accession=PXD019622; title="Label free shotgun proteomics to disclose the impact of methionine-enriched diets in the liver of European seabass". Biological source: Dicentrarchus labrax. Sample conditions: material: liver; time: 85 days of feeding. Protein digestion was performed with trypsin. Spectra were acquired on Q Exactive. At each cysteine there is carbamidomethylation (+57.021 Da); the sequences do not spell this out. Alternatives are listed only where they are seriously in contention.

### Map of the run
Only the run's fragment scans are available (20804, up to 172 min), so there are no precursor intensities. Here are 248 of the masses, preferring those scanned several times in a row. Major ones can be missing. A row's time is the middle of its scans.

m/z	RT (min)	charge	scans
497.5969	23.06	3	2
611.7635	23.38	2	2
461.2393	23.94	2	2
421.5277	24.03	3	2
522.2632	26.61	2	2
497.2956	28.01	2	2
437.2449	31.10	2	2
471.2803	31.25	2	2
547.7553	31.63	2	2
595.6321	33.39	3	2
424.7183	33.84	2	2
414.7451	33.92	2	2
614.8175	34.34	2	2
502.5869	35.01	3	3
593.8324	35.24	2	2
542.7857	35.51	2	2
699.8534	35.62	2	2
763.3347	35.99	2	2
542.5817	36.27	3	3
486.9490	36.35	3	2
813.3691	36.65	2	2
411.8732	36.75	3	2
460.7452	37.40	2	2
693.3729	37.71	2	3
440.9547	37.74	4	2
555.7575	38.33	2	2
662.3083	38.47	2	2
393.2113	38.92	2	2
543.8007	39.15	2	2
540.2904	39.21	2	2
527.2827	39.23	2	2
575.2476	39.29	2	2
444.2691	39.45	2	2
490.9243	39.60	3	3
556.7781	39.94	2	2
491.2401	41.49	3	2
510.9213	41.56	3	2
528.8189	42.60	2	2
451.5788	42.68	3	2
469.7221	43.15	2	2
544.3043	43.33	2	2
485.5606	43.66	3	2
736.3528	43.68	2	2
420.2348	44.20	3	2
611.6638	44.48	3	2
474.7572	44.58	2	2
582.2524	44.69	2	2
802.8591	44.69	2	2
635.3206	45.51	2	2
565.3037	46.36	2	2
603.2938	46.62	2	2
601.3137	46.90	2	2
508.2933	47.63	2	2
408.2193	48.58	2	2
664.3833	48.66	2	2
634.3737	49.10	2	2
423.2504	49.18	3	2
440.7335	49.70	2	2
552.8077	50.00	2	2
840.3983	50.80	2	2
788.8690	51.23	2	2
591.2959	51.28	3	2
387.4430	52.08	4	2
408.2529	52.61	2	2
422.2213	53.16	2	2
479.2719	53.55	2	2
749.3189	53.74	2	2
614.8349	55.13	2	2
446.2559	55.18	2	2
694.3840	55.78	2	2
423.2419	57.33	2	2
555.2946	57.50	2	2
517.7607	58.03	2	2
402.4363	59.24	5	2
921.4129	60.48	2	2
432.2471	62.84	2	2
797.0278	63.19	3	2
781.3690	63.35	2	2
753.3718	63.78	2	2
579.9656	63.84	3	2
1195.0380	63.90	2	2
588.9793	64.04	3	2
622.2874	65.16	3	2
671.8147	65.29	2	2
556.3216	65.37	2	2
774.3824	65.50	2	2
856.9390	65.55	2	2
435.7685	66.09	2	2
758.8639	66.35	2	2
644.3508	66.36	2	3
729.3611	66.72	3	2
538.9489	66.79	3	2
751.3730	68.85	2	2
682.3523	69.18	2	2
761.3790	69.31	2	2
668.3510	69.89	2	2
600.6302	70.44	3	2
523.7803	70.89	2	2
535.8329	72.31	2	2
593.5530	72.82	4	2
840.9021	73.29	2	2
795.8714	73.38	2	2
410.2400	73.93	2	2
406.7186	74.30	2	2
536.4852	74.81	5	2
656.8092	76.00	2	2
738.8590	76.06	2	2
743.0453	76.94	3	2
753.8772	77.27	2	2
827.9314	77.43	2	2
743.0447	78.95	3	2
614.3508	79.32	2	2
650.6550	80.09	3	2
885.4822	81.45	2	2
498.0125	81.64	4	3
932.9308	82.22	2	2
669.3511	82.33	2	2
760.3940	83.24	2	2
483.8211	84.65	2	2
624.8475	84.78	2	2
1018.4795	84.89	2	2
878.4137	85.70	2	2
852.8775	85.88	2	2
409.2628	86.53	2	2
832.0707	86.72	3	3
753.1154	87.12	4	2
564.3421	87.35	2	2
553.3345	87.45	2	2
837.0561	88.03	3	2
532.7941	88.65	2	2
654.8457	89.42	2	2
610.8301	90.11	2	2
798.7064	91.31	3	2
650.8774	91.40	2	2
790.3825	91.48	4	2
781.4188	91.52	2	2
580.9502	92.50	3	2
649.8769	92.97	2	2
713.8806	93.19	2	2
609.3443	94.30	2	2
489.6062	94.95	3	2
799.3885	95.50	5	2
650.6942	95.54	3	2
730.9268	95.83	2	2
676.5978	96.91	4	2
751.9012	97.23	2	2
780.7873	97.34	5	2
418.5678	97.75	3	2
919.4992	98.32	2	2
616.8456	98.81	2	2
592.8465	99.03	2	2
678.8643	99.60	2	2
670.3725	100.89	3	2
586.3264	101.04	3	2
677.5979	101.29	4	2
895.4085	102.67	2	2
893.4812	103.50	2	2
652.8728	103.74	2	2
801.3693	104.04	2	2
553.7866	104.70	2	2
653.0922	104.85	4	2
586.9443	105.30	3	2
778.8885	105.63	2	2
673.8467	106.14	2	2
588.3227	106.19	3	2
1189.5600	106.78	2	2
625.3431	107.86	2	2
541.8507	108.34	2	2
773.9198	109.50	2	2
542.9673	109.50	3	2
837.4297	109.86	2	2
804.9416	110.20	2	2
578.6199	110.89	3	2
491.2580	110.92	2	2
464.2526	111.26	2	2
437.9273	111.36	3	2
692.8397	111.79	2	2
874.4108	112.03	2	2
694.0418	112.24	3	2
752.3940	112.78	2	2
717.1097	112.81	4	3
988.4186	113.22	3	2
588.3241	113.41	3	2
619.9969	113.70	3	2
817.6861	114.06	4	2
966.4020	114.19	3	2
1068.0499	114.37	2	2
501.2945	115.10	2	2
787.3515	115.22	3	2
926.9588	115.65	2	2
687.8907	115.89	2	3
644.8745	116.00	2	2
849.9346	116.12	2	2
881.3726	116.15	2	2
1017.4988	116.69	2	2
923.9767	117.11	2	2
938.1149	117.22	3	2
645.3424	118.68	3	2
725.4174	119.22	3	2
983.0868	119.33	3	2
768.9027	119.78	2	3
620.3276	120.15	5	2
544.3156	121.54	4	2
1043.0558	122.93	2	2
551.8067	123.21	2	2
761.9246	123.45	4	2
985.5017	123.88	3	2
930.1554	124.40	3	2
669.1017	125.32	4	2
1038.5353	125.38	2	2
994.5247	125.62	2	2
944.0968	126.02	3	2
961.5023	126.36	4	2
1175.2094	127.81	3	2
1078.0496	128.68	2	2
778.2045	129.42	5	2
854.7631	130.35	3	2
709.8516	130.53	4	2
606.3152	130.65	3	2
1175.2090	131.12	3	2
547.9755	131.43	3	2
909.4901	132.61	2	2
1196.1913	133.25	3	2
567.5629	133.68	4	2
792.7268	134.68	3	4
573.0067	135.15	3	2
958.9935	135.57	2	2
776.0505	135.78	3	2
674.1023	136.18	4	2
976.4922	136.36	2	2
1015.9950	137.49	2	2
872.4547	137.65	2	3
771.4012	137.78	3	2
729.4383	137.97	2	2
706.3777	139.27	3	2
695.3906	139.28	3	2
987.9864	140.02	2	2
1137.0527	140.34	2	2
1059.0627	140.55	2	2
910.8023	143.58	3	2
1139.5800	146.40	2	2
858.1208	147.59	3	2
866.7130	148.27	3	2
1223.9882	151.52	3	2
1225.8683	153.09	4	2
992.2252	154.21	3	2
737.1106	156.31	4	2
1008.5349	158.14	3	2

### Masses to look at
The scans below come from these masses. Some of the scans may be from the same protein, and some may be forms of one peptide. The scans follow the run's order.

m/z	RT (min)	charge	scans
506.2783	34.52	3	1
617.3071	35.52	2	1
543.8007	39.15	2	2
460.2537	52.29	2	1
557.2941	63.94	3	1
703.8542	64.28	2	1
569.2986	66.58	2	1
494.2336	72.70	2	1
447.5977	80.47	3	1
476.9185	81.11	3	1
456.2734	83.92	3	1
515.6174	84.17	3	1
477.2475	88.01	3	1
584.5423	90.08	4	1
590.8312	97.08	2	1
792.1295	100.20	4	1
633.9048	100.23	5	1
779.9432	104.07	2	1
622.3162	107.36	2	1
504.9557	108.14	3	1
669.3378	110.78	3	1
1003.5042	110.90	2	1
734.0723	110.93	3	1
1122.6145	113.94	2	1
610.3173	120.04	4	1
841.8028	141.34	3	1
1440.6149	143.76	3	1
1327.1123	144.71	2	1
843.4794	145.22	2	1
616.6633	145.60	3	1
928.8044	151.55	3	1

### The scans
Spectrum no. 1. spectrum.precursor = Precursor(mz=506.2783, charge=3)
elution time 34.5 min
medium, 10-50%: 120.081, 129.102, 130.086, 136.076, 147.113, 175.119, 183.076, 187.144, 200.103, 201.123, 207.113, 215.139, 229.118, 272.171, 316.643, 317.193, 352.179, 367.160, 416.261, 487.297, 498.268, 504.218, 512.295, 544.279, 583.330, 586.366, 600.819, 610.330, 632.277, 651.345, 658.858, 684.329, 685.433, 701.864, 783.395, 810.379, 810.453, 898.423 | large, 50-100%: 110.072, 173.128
Candidate sequences:
  SLPPGDHQVVAVAAR - 99%
Assignments: 175.119 y1; 317.193 y3; 416.261 y4; 487.297 y5; 586.366 y6; 685.433 y7; 610.330 y12^2; 658.858 y13^2; 201.123 b2; 600.819 b12^2; 173.128 a2; 367.160 PPGD internal; 504.218 PPGDH internal; 632.277 PPGDHQ internal; 110.072 imm H

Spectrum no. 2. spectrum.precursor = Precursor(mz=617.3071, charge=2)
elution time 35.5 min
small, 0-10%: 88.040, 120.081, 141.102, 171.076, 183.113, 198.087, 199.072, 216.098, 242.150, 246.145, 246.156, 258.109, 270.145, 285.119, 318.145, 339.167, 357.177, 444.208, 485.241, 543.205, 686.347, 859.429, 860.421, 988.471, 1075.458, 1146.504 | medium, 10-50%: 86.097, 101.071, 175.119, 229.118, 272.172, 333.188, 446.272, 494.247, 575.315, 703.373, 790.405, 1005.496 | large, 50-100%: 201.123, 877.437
Candidate sequences:
  DLQSSQELSAR - 99%
Assignments: 175.119 y1; 246.156 y2; 333.188 y3; 446.272 y4; 575.315 y5; 703.373 y6; 790.405 y7; 877.437 y8; 1005.496 y9; 229.118 b2; 357.177 b3; 444.208 b4; 686.347 y6-NH3; 859.429 y8-H2O; 494.247 y9-H2O^2; 339.167 b3-H2O; 88.040 a1; 201.123 a2; 198.087 QS-H2O internal; 216.098 QS internal; 242.150 LQ internal; 258.109 QE internal; 86.097 imm L/I; 101.071 imm Q

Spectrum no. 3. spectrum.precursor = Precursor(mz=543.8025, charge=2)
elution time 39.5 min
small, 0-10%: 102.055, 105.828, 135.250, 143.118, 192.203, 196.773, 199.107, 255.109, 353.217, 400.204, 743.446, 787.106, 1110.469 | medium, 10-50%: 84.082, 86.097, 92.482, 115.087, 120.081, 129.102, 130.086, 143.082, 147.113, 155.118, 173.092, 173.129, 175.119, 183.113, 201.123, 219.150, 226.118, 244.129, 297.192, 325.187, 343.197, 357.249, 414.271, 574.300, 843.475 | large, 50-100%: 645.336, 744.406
Candidate sequences:
  AATVVACGPLK - 99%
Assignments: 147.113 y1; 357.249 y3; 414.271 y4; 574.300 y5; 645.336 y6; 744.406 y7; 843.475 y8; 143.082 b2; 244.129 b3; 343.197 b4; 129.102 y1-H2O; 130.086 y1-NH3; 226.118 b3-H2O; 325.187 b4-H2O; 115.087 a2; 173.092 AT internal; 173.129 TV-CO internal; 183.113 TV-H2O internal; 201.123 TV internal; 84.082 imm K-NH3; 86.097 imm L/I

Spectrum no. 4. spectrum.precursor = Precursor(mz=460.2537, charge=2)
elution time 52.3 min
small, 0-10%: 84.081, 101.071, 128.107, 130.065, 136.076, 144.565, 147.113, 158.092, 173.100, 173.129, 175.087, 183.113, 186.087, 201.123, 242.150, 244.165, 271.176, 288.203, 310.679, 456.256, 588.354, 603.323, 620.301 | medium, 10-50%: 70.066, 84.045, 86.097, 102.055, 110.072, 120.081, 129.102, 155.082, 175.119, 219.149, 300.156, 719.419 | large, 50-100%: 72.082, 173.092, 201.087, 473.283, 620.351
Candidate sequences:
  AEVFGQLR - 99%
Assignments: 175.119 y1; 288.203 y2; 473.283 y4; 620.351 y5; 310.679 y5^2; 719.419 y6; 201.087 b2; 300.156 b3; 158.092 y1-NH3; 271.176 y2-NH3; 456.256 y4-NH3; 603.323 y5-NH3; 173.092 a2; 186.087 GQ internal; 242.150 QL internal; 72.082 imm V; 84.045 imm E-H2O; 86.097 imm L/I; 101.071 imm Q; 102.055 imm E; 120.081 imm F

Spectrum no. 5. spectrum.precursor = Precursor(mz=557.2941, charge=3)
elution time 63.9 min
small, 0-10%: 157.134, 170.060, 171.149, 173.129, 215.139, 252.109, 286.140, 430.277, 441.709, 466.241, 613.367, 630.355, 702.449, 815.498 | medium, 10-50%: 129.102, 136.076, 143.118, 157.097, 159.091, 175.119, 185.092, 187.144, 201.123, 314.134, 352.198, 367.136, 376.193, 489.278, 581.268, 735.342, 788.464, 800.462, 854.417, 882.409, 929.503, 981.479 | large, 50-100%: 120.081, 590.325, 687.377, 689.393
Candidate sequences:
  TIHNDPGFVVTLSNR - 99%
Assignments: 175.119 y1; 376.193 y3; 489.278 y4; 590.325 y5; 689.393 y6; 788.464 y7; 215.139 b2; 352.198 b3; 466.241 b4; 581.268 b5; 735.342 b7; 882.409 b8; 441.709 b8^2; 981.479 b9; 187.144 a2; 854.417 a8; 173.129 VT-CO internal; 201.123 VT internal; 252.109 HN internal; 367.136 HND internal; 120.081 imm F

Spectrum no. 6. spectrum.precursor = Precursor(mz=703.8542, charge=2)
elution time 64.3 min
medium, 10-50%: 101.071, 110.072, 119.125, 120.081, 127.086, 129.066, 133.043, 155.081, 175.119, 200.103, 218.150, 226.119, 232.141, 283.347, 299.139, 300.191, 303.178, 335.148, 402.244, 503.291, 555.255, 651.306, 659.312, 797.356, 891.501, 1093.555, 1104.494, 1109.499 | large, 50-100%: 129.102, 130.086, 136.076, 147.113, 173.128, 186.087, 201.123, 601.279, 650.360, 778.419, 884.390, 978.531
Candidate sequences:
  GAANDSIQFTVAGR - 99%
Assignments: 175.119 y1; 232.141 y2; 303.178 y3; 402.244 y4; 503.291 y5; 650.360 y6; 778.419 y7; 891.501 y8; 978.531 y9; 1093.555 y10; 129.066 b2; 200.103 b3; 101.071 a2; 120.081 imm F

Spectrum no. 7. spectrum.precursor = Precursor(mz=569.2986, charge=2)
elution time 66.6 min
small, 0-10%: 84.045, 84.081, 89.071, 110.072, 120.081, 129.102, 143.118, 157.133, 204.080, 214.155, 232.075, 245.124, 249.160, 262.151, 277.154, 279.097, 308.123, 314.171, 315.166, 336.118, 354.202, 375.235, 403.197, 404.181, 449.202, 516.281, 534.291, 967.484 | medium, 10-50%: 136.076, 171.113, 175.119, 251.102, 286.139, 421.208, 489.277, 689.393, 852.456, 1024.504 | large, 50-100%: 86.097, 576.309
Candidate sequences:
  LGDYISNLSR - 99%
Assignments: 175.119 y1; 262.151 y2; 375.235 y3; 489.277 y4; 576.309 y5; 689.393 y6; 852.456 y7; 967.484 y8; 1024.504 y9; 171.113 b2; 286.139 b3; 449.202 b4; 245.124 y2-NH3; 143.118 a2; 421.208 a4; 249.160 YI-CO internal; 251.102 DY-CO internal; 277.154 YI internal; 279.097 DY internal; 315.166 ISN internal; 336.118 GDY internal; 86.097 imm L/I; 136.076 imm Y

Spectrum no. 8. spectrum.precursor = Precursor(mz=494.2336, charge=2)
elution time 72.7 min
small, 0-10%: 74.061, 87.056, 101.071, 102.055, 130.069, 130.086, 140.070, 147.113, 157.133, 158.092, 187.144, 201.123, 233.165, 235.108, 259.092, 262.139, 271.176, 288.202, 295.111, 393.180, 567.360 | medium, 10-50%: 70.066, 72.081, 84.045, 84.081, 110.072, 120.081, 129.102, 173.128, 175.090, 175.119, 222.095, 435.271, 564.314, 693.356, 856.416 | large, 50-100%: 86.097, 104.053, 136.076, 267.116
Candidate sequences:
  MYEEFLR - 99%
Assignments: 175.119 y1; 288.202 y2; 435.271 y3; 564.314 y4; 693.356 y5; 856.416 y6; 295.111 b2; 158.092 y1-NH3; 271.176 y2-NH3; 267.116 a2; 259.092 EE internal; 84.045 imm E-H2O; 86.097 imm L/I; 102.055 imm E; 104.053 imm M; 120.081 imm F; 136.076 imm Y

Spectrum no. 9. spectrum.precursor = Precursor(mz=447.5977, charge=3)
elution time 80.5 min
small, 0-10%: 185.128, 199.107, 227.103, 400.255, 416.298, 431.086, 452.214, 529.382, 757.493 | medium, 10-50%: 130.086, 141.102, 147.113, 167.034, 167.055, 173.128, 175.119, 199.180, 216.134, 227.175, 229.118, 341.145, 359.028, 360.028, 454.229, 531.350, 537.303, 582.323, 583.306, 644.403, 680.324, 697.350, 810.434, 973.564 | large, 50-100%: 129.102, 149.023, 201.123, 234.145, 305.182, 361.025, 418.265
Candidate sequences:
  DLKPENLLLASK - 99%
Assignments: 147.113 y1; 234.145 y2; 305.182 y3; 418.265 y4; 531.350 y5; 229.118 b2; 583.306 b5; 697.350 b6; 810.434 b7; 129.102 y1-H2O; 130.086 y1-NH3; 216.134 y2-H2O; 400.255 y4-H2O; 680.324 b6-NH3; 201.123 a2; 185.128 LA internal; 199.107 PE-CO internal; 199.180 LL-CO internal; 227.103 PE internal; 227.175 LL internal; 341.145 PEN internal; 454.229 PENL internal

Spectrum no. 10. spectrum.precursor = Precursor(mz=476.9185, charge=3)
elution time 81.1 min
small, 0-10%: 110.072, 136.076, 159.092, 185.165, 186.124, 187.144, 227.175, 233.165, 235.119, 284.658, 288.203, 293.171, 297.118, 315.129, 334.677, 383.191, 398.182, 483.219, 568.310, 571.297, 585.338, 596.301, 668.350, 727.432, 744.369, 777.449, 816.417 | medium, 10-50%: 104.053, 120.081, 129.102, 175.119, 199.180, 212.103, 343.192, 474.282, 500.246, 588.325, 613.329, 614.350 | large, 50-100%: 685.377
Candidate sequences:
  GKENALMPNWLR - 99%
Assignments: 175.119 y1; 288.203 y2; 474.282 y3; 588.325 y4; 685.377 y5; 343.192 y5^2; 816.417 y6; 186.124 b2; 500.246 b5; 613.329 b6; 744.369 b7; 571.297 y4-NH3; 668.350 y5-NH3; 334.677 y5-NH3^2; 483.219 b5-NH3; 596.301 b6-NH3; 585.338 a6; 212.103 PN internal; 297.118 ENA-H2O internal; 315.129 ENA internal; 398.182 PNW internal; 104.053 imm M; 159.092 imm W

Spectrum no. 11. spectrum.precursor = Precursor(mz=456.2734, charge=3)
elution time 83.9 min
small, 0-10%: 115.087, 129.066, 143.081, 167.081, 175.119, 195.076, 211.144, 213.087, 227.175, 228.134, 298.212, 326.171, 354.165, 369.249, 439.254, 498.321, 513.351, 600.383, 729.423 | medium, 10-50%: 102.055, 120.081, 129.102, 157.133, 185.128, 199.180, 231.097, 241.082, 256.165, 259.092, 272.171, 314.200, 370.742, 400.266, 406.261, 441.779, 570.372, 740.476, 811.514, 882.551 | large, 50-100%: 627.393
Candidate sequences:
  EELIAALGGIKPR - 99%
Assignments: 175.119 y1; 272.171 y2; 400.266 y3; 513.351 y4; 570.372 y5; 627.393 y6; 314.200 y6^2; 740.476 y7; 370.742 y7^2; 811.514 y8; 406.261 y8^2; 882.551 y9; 441.779 y9^2; 498.321 y10^2; 259.092 b2; 241.082 b2-H2O; 354.165 b3-H2O; 102.055 a1; 231.097 a2; 115.087 AA-CO internal; 143.081 AA internal; 157.133 IA-CO internal; 185.128 IA internal; 199.180 LI-CO internal; 227.175 LI internal; 228.134 LGG internal; 256.165 IAA internal; 298.212 LIA internal; 369.249 LIAA internal

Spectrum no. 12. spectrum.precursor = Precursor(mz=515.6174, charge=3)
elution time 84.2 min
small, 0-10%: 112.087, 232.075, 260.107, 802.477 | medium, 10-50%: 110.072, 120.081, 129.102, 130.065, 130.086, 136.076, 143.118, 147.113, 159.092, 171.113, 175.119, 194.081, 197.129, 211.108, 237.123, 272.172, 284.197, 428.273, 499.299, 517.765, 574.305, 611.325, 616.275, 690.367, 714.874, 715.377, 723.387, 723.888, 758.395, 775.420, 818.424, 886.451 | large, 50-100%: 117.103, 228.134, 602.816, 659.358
Candidate sequences:
  VQIGLMQFAERPR - 99%
Assignments: 175.119 y1; 272.172 y2; 428.273 y3; 775.420 y6; 517.765 y8^2; 574.305 y9^2; 602.816 y10^2; 659.358 y11^2; 723.387 y12^2; 228.134 b2; 611.325 y5-NH3; 758.395 y6-NH3; 886.451 y7-NH3; 714.874 y12-NH3^2; 211.108 b2-NH3; 143.118 IG-CO internal; 171.113 IG internal; 260.107 MQ internal; 284.197 IGL internal; 112.087 imm R-NH3; 120.081 imm F; 723.888 y12^2 isotope

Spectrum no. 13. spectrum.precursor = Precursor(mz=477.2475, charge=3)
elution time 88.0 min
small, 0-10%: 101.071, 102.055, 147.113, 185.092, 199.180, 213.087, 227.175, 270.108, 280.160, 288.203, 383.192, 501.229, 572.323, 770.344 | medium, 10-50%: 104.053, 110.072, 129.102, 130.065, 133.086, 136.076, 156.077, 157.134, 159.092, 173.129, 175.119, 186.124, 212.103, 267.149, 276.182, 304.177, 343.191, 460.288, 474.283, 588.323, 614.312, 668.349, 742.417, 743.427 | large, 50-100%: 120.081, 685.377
Against scan 10, the neutral mass is about 0.99 Da heavier. The peaks in common include scan 10's b2, y1, y2, y3, y4, y5 and y5^2. Moved by the same mass: scan 10's b5 to 501.229, b6 to 614.312.
Candidate sequences:
  GKEN[+0.9840]ALMPNWLR - 95%
Assignments: 175.119 y1; 288.203 y2; 474.283 y3; 588.323 y4; 685.377 y5; 343.191 y5^2; 186.124 b2; 501.229 b5; 614.312 b6; 668.349 y5-NH3; 212.103 PN internal; 102.055 imm E; 104.053 imm M; 159.092 imm W

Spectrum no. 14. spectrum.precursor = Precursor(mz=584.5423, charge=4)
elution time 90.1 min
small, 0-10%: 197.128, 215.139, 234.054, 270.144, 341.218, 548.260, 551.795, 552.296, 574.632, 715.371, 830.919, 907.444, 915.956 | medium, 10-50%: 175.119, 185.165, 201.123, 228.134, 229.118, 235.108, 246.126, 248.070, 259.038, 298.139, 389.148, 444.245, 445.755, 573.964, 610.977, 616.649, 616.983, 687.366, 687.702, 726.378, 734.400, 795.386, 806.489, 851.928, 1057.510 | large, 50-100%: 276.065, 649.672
Candidate sequences:
  DCIVQLCTSRPDRPMAFLR - 90%
Assignments: 175.119 y1; 734.400 y6; 445.755 y7^2; 551.795 y9^2; 573.964 y14^3; 616.649 y15^3; 649.672 y16^3; 687.366 y17^3; 276.065 b2; 389.148 b3; 715.371 y12-NH3^2; 795.386 y13-NH3^2; 851.928 y14-NH3^2; 915.956 y15-NH3^2; 248.070 a2; 228.134 VQ internal; 341.218 IVQ internal; 552.296 y9^2 isotope; 616.983 y15^3 isotope; 687.702 y17^3 isotope

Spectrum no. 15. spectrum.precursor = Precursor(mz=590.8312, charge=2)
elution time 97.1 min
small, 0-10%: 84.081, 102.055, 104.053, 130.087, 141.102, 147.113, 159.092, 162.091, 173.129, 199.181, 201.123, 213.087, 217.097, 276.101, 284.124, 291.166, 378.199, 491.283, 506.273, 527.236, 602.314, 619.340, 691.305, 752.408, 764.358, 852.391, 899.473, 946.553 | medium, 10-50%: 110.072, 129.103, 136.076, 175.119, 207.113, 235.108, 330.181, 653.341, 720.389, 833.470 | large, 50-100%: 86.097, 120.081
Candidate sequences:
  FSLLTQLSSGK - 99%
Assignments: 147.113 y1; 291.166 y3; 378.199 y4; 491.283 y5; 619.340 y6; 720.389 y7; 833.470 y8; 946.553 y9; 235.108 b2; 129.103 y1-H2O; 130.087 y1-NH3; 602.314 y6-NH3; 217.097 b2-H2O; 330.181 b3-H2O; 207.113 a2; 173.129 SL-CO internal; 201.123 SL internal; 84.081 imm K-NH3; 86.097 imm L/I; 120.081 imm F
Apparently also in the isolation window: APDFVFYAPR [z=2] - 175.119 y1; 284.124 b3; 506.273 y4; 653.341 y5; 752.408 y6; 899.473 y7

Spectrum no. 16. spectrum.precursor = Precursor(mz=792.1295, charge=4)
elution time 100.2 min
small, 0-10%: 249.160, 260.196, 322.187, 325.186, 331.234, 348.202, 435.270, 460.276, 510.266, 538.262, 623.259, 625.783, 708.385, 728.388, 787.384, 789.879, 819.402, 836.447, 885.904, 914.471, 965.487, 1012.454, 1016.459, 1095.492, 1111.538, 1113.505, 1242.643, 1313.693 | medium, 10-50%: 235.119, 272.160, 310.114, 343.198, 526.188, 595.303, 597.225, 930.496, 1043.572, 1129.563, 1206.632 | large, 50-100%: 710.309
Candidate sequences:
  LASEHGDPHLCDFLETHYLNEQVEAIK - 90%
Assignments: 260.196 y2; 331.234 y3; 460.276 y4; 930.496 y8; 1043.572 y9; 1206.632 y10; 1111.538 y18^2; 819.402 y20^3; 272.160 b3; 538.262 b5; 710.309 b7; 595.303 y10-NH3^2; 510.266 a5; 235.119 PH internal; 310.114 HGD internal; 348.202 PHL internal; 623.259 PHLCD internal

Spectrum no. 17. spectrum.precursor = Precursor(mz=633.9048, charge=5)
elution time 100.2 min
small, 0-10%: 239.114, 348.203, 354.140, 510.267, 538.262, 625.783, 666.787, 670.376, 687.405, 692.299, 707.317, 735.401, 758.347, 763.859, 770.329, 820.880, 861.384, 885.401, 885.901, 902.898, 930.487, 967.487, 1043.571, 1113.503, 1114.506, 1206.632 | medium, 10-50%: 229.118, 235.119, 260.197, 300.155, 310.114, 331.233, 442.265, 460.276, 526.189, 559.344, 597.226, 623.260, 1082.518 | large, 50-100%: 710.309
Same neutral mass as scan 16, at another charge and at about the same time. The peaks in common include that scan's b5, b7, y2, y3, y4, y8, y9 and y10.
Candidate sequences:
  LASEHGDPHLCDFLETHYLNEQVEAIK - 90%
Assignments: 260.197 y2; 331.233 y3; 460.276 y4; 559.344 y5; 687.405 y6; 930.487 y8; 1043.571 y9; 1206.632 y10; 538.262 b5; 710.309 b7; 666.787 b12^2; 861.384 b15^2; 442.265 y4-H2O; 670.376 y6-NH3; 692.299 b7-H2O; 902.898 b16-H2O^2; 510.267 a5; 229.118 VE internal; 235.119 PH internal; 239.114 TH internal; 300.155 VEA internal; 310.114 HGD internal; 348.203 PHL internal; 354.140 SEH internal; 623.260 PHLCD internal; 770.329 PHLCDF internal

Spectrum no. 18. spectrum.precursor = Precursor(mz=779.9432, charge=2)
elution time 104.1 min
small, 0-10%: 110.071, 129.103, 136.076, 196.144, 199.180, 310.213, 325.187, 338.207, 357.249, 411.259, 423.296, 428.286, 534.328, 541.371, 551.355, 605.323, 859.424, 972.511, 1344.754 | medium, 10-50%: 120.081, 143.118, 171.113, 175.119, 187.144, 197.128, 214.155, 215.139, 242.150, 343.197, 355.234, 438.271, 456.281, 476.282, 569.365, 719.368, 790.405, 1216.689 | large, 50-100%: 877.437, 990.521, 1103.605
Candidate sequences:
  TLQLLLSANESTLR - 99%
Assignments: 175.119 y1; 476.282 y4; 605.323 y5; 719.368 y6; 790.405 y7; 877.437 y8; 990.521 y9; 1103.605 y10; 1216.689 y11; 1344.754 y12; 215.139 b2; 343.197 b3; 456.281 b4; 569.365 b5; 859.424 y8-H2O; 972.511 y9-H2O; 197.128 b2-H2O; 325.187 b3-H2O; 438.271 b4-H2O; 551.355 b5-H2O; 187.144 a2; 428.286 a4; 541.371 a5; 214.155 LQ-CO internal; 242.150 LQ internal; 355.234 LQL internal

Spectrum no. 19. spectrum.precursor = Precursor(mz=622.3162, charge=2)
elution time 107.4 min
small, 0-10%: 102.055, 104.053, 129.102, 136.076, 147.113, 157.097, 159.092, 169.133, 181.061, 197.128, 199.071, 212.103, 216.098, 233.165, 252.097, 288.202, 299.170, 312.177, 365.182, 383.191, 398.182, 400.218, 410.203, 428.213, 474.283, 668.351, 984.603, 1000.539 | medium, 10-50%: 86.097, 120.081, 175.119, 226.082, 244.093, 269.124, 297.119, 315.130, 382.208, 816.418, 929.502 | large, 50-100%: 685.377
Against scan 10, the neutral mass is about 185.12 Da lighter. Shared peaks include that scan's y1, y2, y3, y5 and y6. Shifted by that mass: that scan's b5 to 315.130 (b3 here), b6 to 428.213 (b4 here).
Candidate sequences:
  ENALMPNWLR - 99%
Assignments: 175.119 y1; 288.202 y2; 474.283 y3; 685.377 y5; 816.418 y6; 929.502 y7; 1000.539 y8; 244.093 b2; 315.130 b3; 428.213 b4; 668.351 y5-NH3; 226.082 b2-H2O; 297.119 b3-H2O; 410.203 b4-H2O; 102.055 a1; 216.098 a2; 400.218 a4; 212.103 PN internal; 299.170 NAL internal; 398.182 PNW internal; 86.097 imm L/I; 104.053 imm M; 159.092 imm W

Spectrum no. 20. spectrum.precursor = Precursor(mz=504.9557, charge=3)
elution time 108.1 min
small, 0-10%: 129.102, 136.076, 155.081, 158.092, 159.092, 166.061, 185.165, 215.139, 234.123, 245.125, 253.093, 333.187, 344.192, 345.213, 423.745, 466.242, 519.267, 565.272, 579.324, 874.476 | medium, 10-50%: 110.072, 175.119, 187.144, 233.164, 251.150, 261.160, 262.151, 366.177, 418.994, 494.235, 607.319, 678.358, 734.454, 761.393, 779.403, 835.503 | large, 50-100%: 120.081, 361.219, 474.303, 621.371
Candidate sequences:
  LHDAGIATLFLVSR - 99%
Assignments: 175.119 y1; 262.151 y2; 361.219 y3; 474.303 y4; 621.371 y5; 734.454 y6; 835.503 y7; 251.150 b2; 366.177 b3; 494.235 b5; 607.319 b6; 678.358 b7; 779.403 b8; 158.092 y1-NH3; 245.125 y2-NH3; 344.192 y3-NH3; 761.393 b8-H2O; 874.476 b9-H2O; 466.242 a5; 579.324 a6; 187.144 TL-CO internal; 215.139 TL internal; 233.164 LF-CO internal; 253.093 HD internal; 261.160 LF internal; 110.072 imm H; 120.081 imm F

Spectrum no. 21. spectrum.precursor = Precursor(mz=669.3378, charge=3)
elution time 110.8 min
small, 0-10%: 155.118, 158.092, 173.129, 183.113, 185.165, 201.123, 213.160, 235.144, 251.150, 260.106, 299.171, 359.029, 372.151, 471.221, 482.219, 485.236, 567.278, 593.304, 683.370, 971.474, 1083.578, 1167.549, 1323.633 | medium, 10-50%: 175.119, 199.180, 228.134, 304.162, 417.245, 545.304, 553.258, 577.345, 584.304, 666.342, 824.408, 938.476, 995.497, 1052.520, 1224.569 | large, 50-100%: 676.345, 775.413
Candidate sequences:
  LNAGEVVVGDGGYVMQLER - 99%
Assignments: 175.119 y1; 304.162 y2; 417.245 y3; 545.304 y4; 676.345 y5; 775.413 y6; 938.476 y7; 995.497 y8; 1052.520 y9; 1167.549 y10; 1224.569 y11; 1323.633 y12; 228.134 b2; 299.171 b3; 485.236 b5; 584.304 b6; 683.370 b7; 158.092 y1-NH3; 567.278 b6-NH3; 666.342 b7-NH3; 260.106 MQ internal; 372.151 NAGE internal

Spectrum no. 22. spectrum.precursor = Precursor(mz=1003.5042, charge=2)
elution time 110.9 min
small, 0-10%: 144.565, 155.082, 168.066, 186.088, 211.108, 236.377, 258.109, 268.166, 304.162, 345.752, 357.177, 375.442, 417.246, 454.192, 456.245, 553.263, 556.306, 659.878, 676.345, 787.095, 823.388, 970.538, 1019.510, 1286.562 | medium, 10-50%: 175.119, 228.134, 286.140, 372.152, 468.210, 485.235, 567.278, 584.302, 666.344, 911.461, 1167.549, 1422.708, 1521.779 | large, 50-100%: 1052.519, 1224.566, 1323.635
The same neutral mass as scan 21, at another charge and at about the same time. Recurring here: that scan's y1, y2, y3, y5, y9, y10, y11 and y12.
Candidate sequences:
  LNAGEVVVGDGGYVMQLER - 99%
Assignments: 175.119 y1; 304.162 y2; 417.246 y3; 676.345 y5; 1052.519 y9; 1167.549 y10; 1224.566 y11; 1323.635 y12; 1422.708 y13; 1521.779 y14; 228.134 b2; 485.235 b5; 584.302 b6; 211.108 b2-NH3; 468.210 b5-NH3; 567.278 b6-NH3; 666.344 b7-NH3; 556.306 a6; 186.088 NA internal; 258.109 AGE internal; 286.140 GEV internal; 357.177 AGEV internal; 372.152 NAGE internal

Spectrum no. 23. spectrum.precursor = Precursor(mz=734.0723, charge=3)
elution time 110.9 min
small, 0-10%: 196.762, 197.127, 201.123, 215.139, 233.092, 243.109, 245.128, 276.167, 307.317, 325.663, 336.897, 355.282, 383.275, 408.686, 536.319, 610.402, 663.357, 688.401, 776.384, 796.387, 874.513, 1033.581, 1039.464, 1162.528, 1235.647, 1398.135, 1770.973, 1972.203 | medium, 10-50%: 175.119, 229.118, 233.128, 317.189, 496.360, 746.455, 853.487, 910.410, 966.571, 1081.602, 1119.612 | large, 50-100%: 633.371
Candidate sequences:
  RLIINQDLDSGTQIPFITR - 99%
Assignments: 175.119 y1; 276.167 y2; 536.319 y4; 633.371 y5; 317.189 y5^2; 746.455 y6; 874.513 y7; 1119.612 y10; 383.275 b3; 496.360 b4; 610.402 b5; 853.487 b7; 966.571 b8; 1081.602 b9; 355.282 a3; 197.127 IT-H2O internal; 201.123 DL-CO internal; 215.139 IT internal; 229.118 DL internal; 243.109 NQ internal; 245.128 PF internal

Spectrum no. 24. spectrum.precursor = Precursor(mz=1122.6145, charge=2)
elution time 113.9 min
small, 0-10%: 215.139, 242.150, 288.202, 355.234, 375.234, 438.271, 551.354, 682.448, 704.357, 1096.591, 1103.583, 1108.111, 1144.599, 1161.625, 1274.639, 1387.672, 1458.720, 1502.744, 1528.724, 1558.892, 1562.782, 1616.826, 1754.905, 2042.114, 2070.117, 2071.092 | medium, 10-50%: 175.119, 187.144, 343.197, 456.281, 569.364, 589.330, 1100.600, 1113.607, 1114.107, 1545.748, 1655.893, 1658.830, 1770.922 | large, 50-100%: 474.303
Relative to scan 18, the neutral mass is about 685.34 Da heavier. Shared peaks include that scan's b2, b3, b4, b5 and y1. Shifted by that mass: that scan's y4 to 1161.625 (y10 here), y8 to 1562.782 (y14 here).
Candidate sequences:
  TLQLLLSANESTLRDDVSLR - 99%
Assignments: 175.119 y1; 288.202 y2; 375.234 y3; 474.303 y4; 589.330 y5; 704.357 y6; 1161.625 y10; 1562.782 y14; 215.139 b2; 343.197 b3; 456.281 b4; 569.364 b5; 682.448 b6; 1655.893 b15; 1770.922 b16; 2070.117 b19; 1144.599 y10-NH3; 1387.672 y12-NH3; 1458.720 y13-NH3; 1545.748 y14-NH3; 1658.830 y15-NH3; 438.271 b4-H2O; 551.354 b5-H2O; 187.144 a2; 2042.114 a19; 1113.607 parent-H2O^2; 1114.107 parent-NH3^2; 242.150 LQ internal; 355.234 LQL internal

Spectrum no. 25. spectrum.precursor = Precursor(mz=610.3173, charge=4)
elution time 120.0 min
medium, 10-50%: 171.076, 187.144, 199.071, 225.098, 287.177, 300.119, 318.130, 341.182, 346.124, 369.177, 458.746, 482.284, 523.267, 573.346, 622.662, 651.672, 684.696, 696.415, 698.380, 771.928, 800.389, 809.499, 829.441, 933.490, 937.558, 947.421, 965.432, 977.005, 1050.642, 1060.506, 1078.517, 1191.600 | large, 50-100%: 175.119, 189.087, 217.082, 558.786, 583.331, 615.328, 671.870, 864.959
Candidate sequences:
  ESAVVSHADSLLLAEVEDEIRR - 99%
Assignments: 175.119 y1; 573.346 y4; 287.177 y4^2; 458.746 y7^2; 523.267 y8^2; 558.786 y9^2; 615.328 y10^2; 671.870 y11^2; 771.928 y13^2; 829.441 y14^2; 864.959 y15^2; 933.490 y16^2; 622.662 y16^3; 977.005 y17^2; 651.672 y17^3; 684.696 y18^3; 217.082 b2; 800.389 y6-NH3; 199.071 b2-H2O; 369.177 b4-H2O; 965.432 b10-H2O; 1078.517 b11-H2O; 1191.600 b12-H2O; 189.087 a2; 225.098 SH internal

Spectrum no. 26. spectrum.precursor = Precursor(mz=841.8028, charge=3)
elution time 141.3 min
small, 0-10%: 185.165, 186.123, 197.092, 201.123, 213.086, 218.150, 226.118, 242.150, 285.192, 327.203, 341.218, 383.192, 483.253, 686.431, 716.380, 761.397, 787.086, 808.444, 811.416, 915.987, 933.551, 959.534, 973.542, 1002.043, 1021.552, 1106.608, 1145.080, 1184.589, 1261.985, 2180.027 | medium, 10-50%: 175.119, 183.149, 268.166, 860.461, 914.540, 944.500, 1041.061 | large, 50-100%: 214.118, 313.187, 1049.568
Candidate sequences:
  VNVLPLGSGAIAGTPFDIDRELLR - 90%
Assignments: 175.119 y1; 686.431 y5; 914.540 y7; 716.380 y12^2; 808.444 y14^2; 915.987 y17^2; 944.500 y18^2; 1049.568 y20^2; 214.118 b2; 313.187 b3; 1041.061 y20-NH3^2; 197.092 b2-NH3; 186.123 a2; 285.192 a3; 242.150 GAI internal; 268.166 PLG internal; 327.203 NVL internal; 483.253 PLGSGA internal

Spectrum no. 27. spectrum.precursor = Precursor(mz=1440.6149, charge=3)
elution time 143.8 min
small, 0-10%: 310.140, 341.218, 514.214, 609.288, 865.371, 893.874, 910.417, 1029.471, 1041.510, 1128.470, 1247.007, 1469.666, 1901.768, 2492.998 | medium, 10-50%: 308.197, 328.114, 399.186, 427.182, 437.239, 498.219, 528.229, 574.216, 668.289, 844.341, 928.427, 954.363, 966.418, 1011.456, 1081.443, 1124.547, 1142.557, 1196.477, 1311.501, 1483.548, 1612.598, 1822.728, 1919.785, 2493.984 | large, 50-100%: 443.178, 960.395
Candidate sequences:
  LGLGIDEDDLTPDDVTSAPTEDMPPLEGDDDDTSRMEEVD - 90%
Assignments: 865.371 y7; 966.418 y8; 1081.443 y9; 1196.477 y10; 1311.501 y11; 1483.548 y13; 1612.598 y14; 1822.728 y16; 1919.785 y17; 960.395 y17^2; 2492.998 y22; 1247.007 y22^2; 341.218 b4; 928.427 b9; 1041.510 b10; 1142.557 b11; 1469.666 b14; 1901.768 y17-H2O; 910.417 b9-H2O; 1124.547 b11-H2O; 308.197 PPL internal; 328.114 PDD internal; 399.186 APTE internal; 427.182 PDDV internal; 437.239 PPLE internal; 443.178 PTED internal; 528.229 PDDVT internal; 574.216 PTEDM internal; 609.288 PPLEGD internal; 2493.984 y22 isotope

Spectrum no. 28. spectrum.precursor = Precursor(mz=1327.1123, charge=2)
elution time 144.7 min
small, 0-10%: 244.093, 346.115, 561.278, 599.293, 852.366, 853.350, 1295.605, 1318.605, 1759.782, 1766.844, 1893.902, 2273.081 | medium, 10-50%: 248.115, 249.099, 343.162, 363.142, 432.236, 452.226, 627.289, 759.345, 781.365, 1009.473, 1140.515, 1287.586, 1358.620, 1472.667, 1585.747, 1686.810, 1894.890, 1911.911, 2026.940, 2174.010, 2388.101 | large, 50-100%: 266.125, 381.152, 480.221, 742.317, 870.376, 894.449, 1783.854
Candidate sequences:
  HQDVFDQPTLNAFMDLGYEAWR - 99%
Assignments: 432.236 y3; 561.278 y4; 781.365 y6; 894.449 y7; 1009.473 y8; 1140.515 y9; 1287.586 y10; 1358.620 y11; 1472.667 y12; 1585.747 y13; 1686.810 y14; 1783.854 y15; 1911.911 y16; 2026.940 y17; 2174.010 y18; 2273.081 y19; 2388.101 y20; 266.125 b2; 381.152 b3; 480.221 b4; 627.289 b5; 742.317 b6; 870.376 b7; 1295.605 b11; 1759.782 b15; 1893.902 y16-H2O; 1894.890 y16-NH3; 248.115 b2-H2O; 249.099 b2-NH3; 363.142 b3-H2O; 852.366 b7-H2O; 853.350 b7-NH3; 452.226 a4; 599.293 a5; 1318.605 parent-NH3^2; 244.093 QD internal; 343.162 QDV internal

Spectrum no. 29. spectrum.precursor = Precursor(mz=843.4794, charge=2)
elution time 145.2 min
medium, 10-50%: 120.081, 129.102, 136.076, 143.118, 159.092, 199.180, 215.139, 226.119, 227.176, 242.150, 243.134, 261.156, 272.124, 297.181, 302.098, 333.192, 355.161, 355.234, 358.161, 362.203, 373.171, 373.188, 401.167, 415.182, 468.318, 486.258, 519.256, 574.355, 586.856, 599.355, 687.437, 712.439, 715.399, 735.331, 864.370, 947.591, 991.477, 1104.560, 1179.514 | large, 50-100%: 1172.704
Candidate sequences:
  IEDGVPQFLILVTGGK - 99%
Assignments: 261.156 y3; 362.203 y4; 574.355 y6; 687.437 y7; 947.591 y9; 1172.704 y11; 586.856 y11^2; 243.134 b2; 358.161 b3; 415.182 b4; 129.102 y1-H2O; 215.139 a2; 272.124 DGV internal; 302.098 EDG internal; 373.188 PQF internal; 401.167 EDGV internal; 599.355 PQFLI internal; 712.439 PQFLIL internal; 120.081 imm F

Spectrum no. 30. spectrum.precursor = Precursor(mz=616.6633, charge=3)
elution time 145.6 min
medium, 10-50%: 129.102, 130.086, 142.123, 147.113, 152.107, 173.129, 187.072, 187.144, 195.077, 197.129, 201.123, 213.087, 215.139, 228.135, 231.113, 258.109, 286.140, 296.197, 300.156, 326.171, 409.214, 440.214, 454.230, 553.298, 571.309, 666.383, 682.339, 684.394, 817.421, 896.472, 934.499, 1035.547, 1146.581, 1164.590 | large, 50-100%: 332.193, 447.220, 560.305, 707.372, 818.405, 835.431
Candidate sequences:
  LTVADALETVQFLDGQK - 99%
Assignments: 147.113 y1; 332.193 y3; 447.220 y4; 560.305 y5; 707.372 y6; 835.431 y7; 934.499 y8; 1035.547 y9; 1164.590 y10; 817.421 y15^2; 215.139 b2; 571.309 b6; 684.394 b7; 129.102 y1-H2O; 130.086 y1-NH3; 818.405 y7-NH3; 409.214 y7-H2O^2; 1146.581 y10-H2O; 197.129 b2-H2O; 296.197 b3-H2O; 553.298 b6-H2O; 666.383 b7-H2O; 896.472 b9-H2O; 187.144 a2; 173.129 TV-CO internal; 187.072 AD internal; 201.123 TV internal; 228.135 VQ internal; 258.109 ADA internal; 286.140 VAD internal; 300.156 DAL internal

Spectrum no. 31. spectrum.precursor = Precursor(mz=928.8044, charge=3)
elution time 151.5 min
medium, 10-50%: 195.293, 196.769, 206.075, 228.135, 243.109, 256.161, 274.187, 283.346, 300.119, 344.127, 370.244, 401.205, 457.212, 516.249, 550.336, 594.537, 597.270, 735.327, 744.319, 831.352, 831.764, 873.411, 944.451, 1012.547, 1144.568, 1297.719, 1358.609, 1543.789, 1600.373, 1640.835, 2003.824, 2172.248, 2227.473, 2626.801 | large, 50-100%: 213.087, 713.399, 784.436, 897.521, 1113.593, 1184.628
Candidate sequences:
  INQSVMEAALSPDMLATDLAYYLVR - 99%
Assignments: 274.187 y2; 550.336 y4; 713.399 y5; 784.436 y6; 897.521 y7; 1012.547 y8; 1113.593 y9; 1184.628 y10; 1297.719 y11; 1543.789 y13; 1640.835 y14; 228.135 b2; 873.411 b8; 944.451 b9; 1144.568 b11; 370.244 y3-NH3; 213.087 PD internal; 243.109 NQ internal; 300.119 SPD internal; 344.127 PDM internal; 401.205 LATD internal; 457.212 PDML internal

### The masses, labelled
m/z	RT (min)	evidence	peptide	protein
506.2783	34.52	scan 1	SLPPGDHQVVAVAAR	dhdh.2
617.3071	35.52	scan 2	DLQSSQELSAR	Glucose-6-phosphate 1-dehydrogenase (A0A8C4I9B1)
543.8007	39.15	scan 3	AATVVACGPLK	a variant or close relative of cAMP-dependent protein kinase type I-alpha regulatory subunit (A0A8C4NPW5)
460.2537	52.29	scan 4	AEVFGQLR	Glucose-6-phosphate 1-dehydrogenase (A0A8C4I9B1)
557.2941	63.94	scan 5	TIHNDPGFVVTLSNR	usp7
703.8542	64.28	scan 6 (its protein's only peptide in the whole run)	GAANDSIQFTVAGR	svild (rests on one peptide)
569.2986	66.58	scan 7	LGDYISNLSR	Ferritin (A0A8C4NT77)
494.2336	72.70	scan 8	MYEEFLR	cAMP-dependent protein kinase type I-alpha regulatory subunit (A0A8C4NPW5)
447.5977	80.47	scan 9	DLKPENLLLASK	camk2d1
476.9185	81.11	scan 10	GKENALMPNWLR	fah
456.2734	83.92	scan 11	EELIAALGGIKPR	Collagen type VI alpha 3 chain (A0A8C4H2E7)
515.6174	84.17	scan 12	VQIGLMQFAERPR	Collagen type VI alpha 3 chain (A0A8C4H2E7)
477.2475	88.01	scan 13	GKEN[+0.9840]ALMPNWLR	fah
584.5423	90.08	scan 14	DCIVQLCTSRPDRPMAFLR	cAMP-dependent protein kinase type I-alpha regulatory subunit (A0A8C4NPW5)
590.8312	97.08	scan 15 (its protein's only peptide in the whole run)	FSLLTQLSSGK	trappc6bl (rests on one peptide)
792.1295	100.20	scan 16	LASEHGDPHLCDFLETHYLNEQVEAIK	Ferritin (A0A8C4NT77)
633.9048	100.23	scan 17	LASEHGDPHLCDFLETHYLNEQVEAIK	Ferritin (A0A8C4NT77)
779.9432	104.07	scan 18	TLQLLLSANESTLR	fah
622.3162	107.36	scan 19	ENALMPNWLR	fah
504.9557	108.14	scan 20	LHDAGIATLFLVSR	Collagen type VI alpha 3 chain (A0A8C4H2E7)
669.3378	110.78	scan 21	LNAGEVVVGDGGYVMQLER	Hcy-binding domain-containing protein (A0A8C4NYQ9)
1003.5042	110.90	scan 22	LNAGEVVVGDGGYVMQLER	Hcy-binding domain-containing protein (A0A8C4NYQ9)
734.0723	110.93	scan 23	RLIINQDLDSGTQIPFITR	arb2a
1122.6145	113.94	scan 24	TLQLLLSANESTLRDDVSLR	fah
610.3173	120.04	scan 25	ESAVVSHADSLLLAEVEDEIRR	dhdh.2
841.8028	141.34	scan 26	VNVLPLGSGAIAGTPFDIDRELLR	ASL
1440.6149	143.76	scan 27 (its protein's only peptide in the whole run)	LGLGIDEDDLTPDDVTSAPTEDMPPLEGDDDDTSRMEEVD	hsp90aa1.2 (rests on one peptide)
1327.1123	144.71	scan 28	HQDVFDQPTLNAFMDLGYEAWR	fah
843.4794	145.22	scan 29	IEDGVPQFLILVTGGK	Collagen type VI alpha 3 chain (A0A8C4H2E7)
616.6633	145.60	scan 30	LTVADALETVQFLDGQK	a variant or close relative of cAMP-dependent protein kinase type I-alpha regulatory subunit (A0A8C4NPW5)
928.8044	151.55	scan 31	INQSVMEAALSPDMLATDLAYYLVR	ASL

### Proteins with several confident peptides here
- Scans 1 and 25: 2 peptides of Trans-1,2-dihydrobenzene-1,2-diol dehydrogenase (dhdh.2, A0A8P4K8B3). These scans cover residues 23-37 and 302-323 of its 334 residues.
- Scans 2 and 4: 2 peptides of Glucose-6-phosphate 1-dehydrogenase (A0A8C4I9B1). These scans cover residues 14-21 and 180-190 of its 519 residues.
- Scans 3, 8, 14 and 30: 4 peptides of cAMP-dependent protein kinase type I-alpha regulatory subunit (A0A8C4NPW5) or of its close relatives.
- Scans 7, 16 and 17: 2 peptides of Ferritin (LOC127355820, A0A8C4NT77). These scans cover residues 121-147 and 149-158 of its 180 residues.
- Scans 10, 13, 18, 19, 24 and 28: 5 peptides of Fumarylacetoacetase (fah, A0A8C4E9U9). These scans cover residues 79-100, 105-124 and 163-174 of its 438 residues.
- Scans 11, 12, 20 and 29: 4 peptides of Collagen type VI alpha 3 chain (A0A8C4H2E7). These scans cover residues 294-306, 477-489, 1144-1159 and 2343-2356 of its 2961 residues.
- Scans 26 and 31: 2 peptides of Argininosuccinate lyase (ASL, A0A162BR53). These scans cover residues 195-218 and 356-380 of its 465 residues.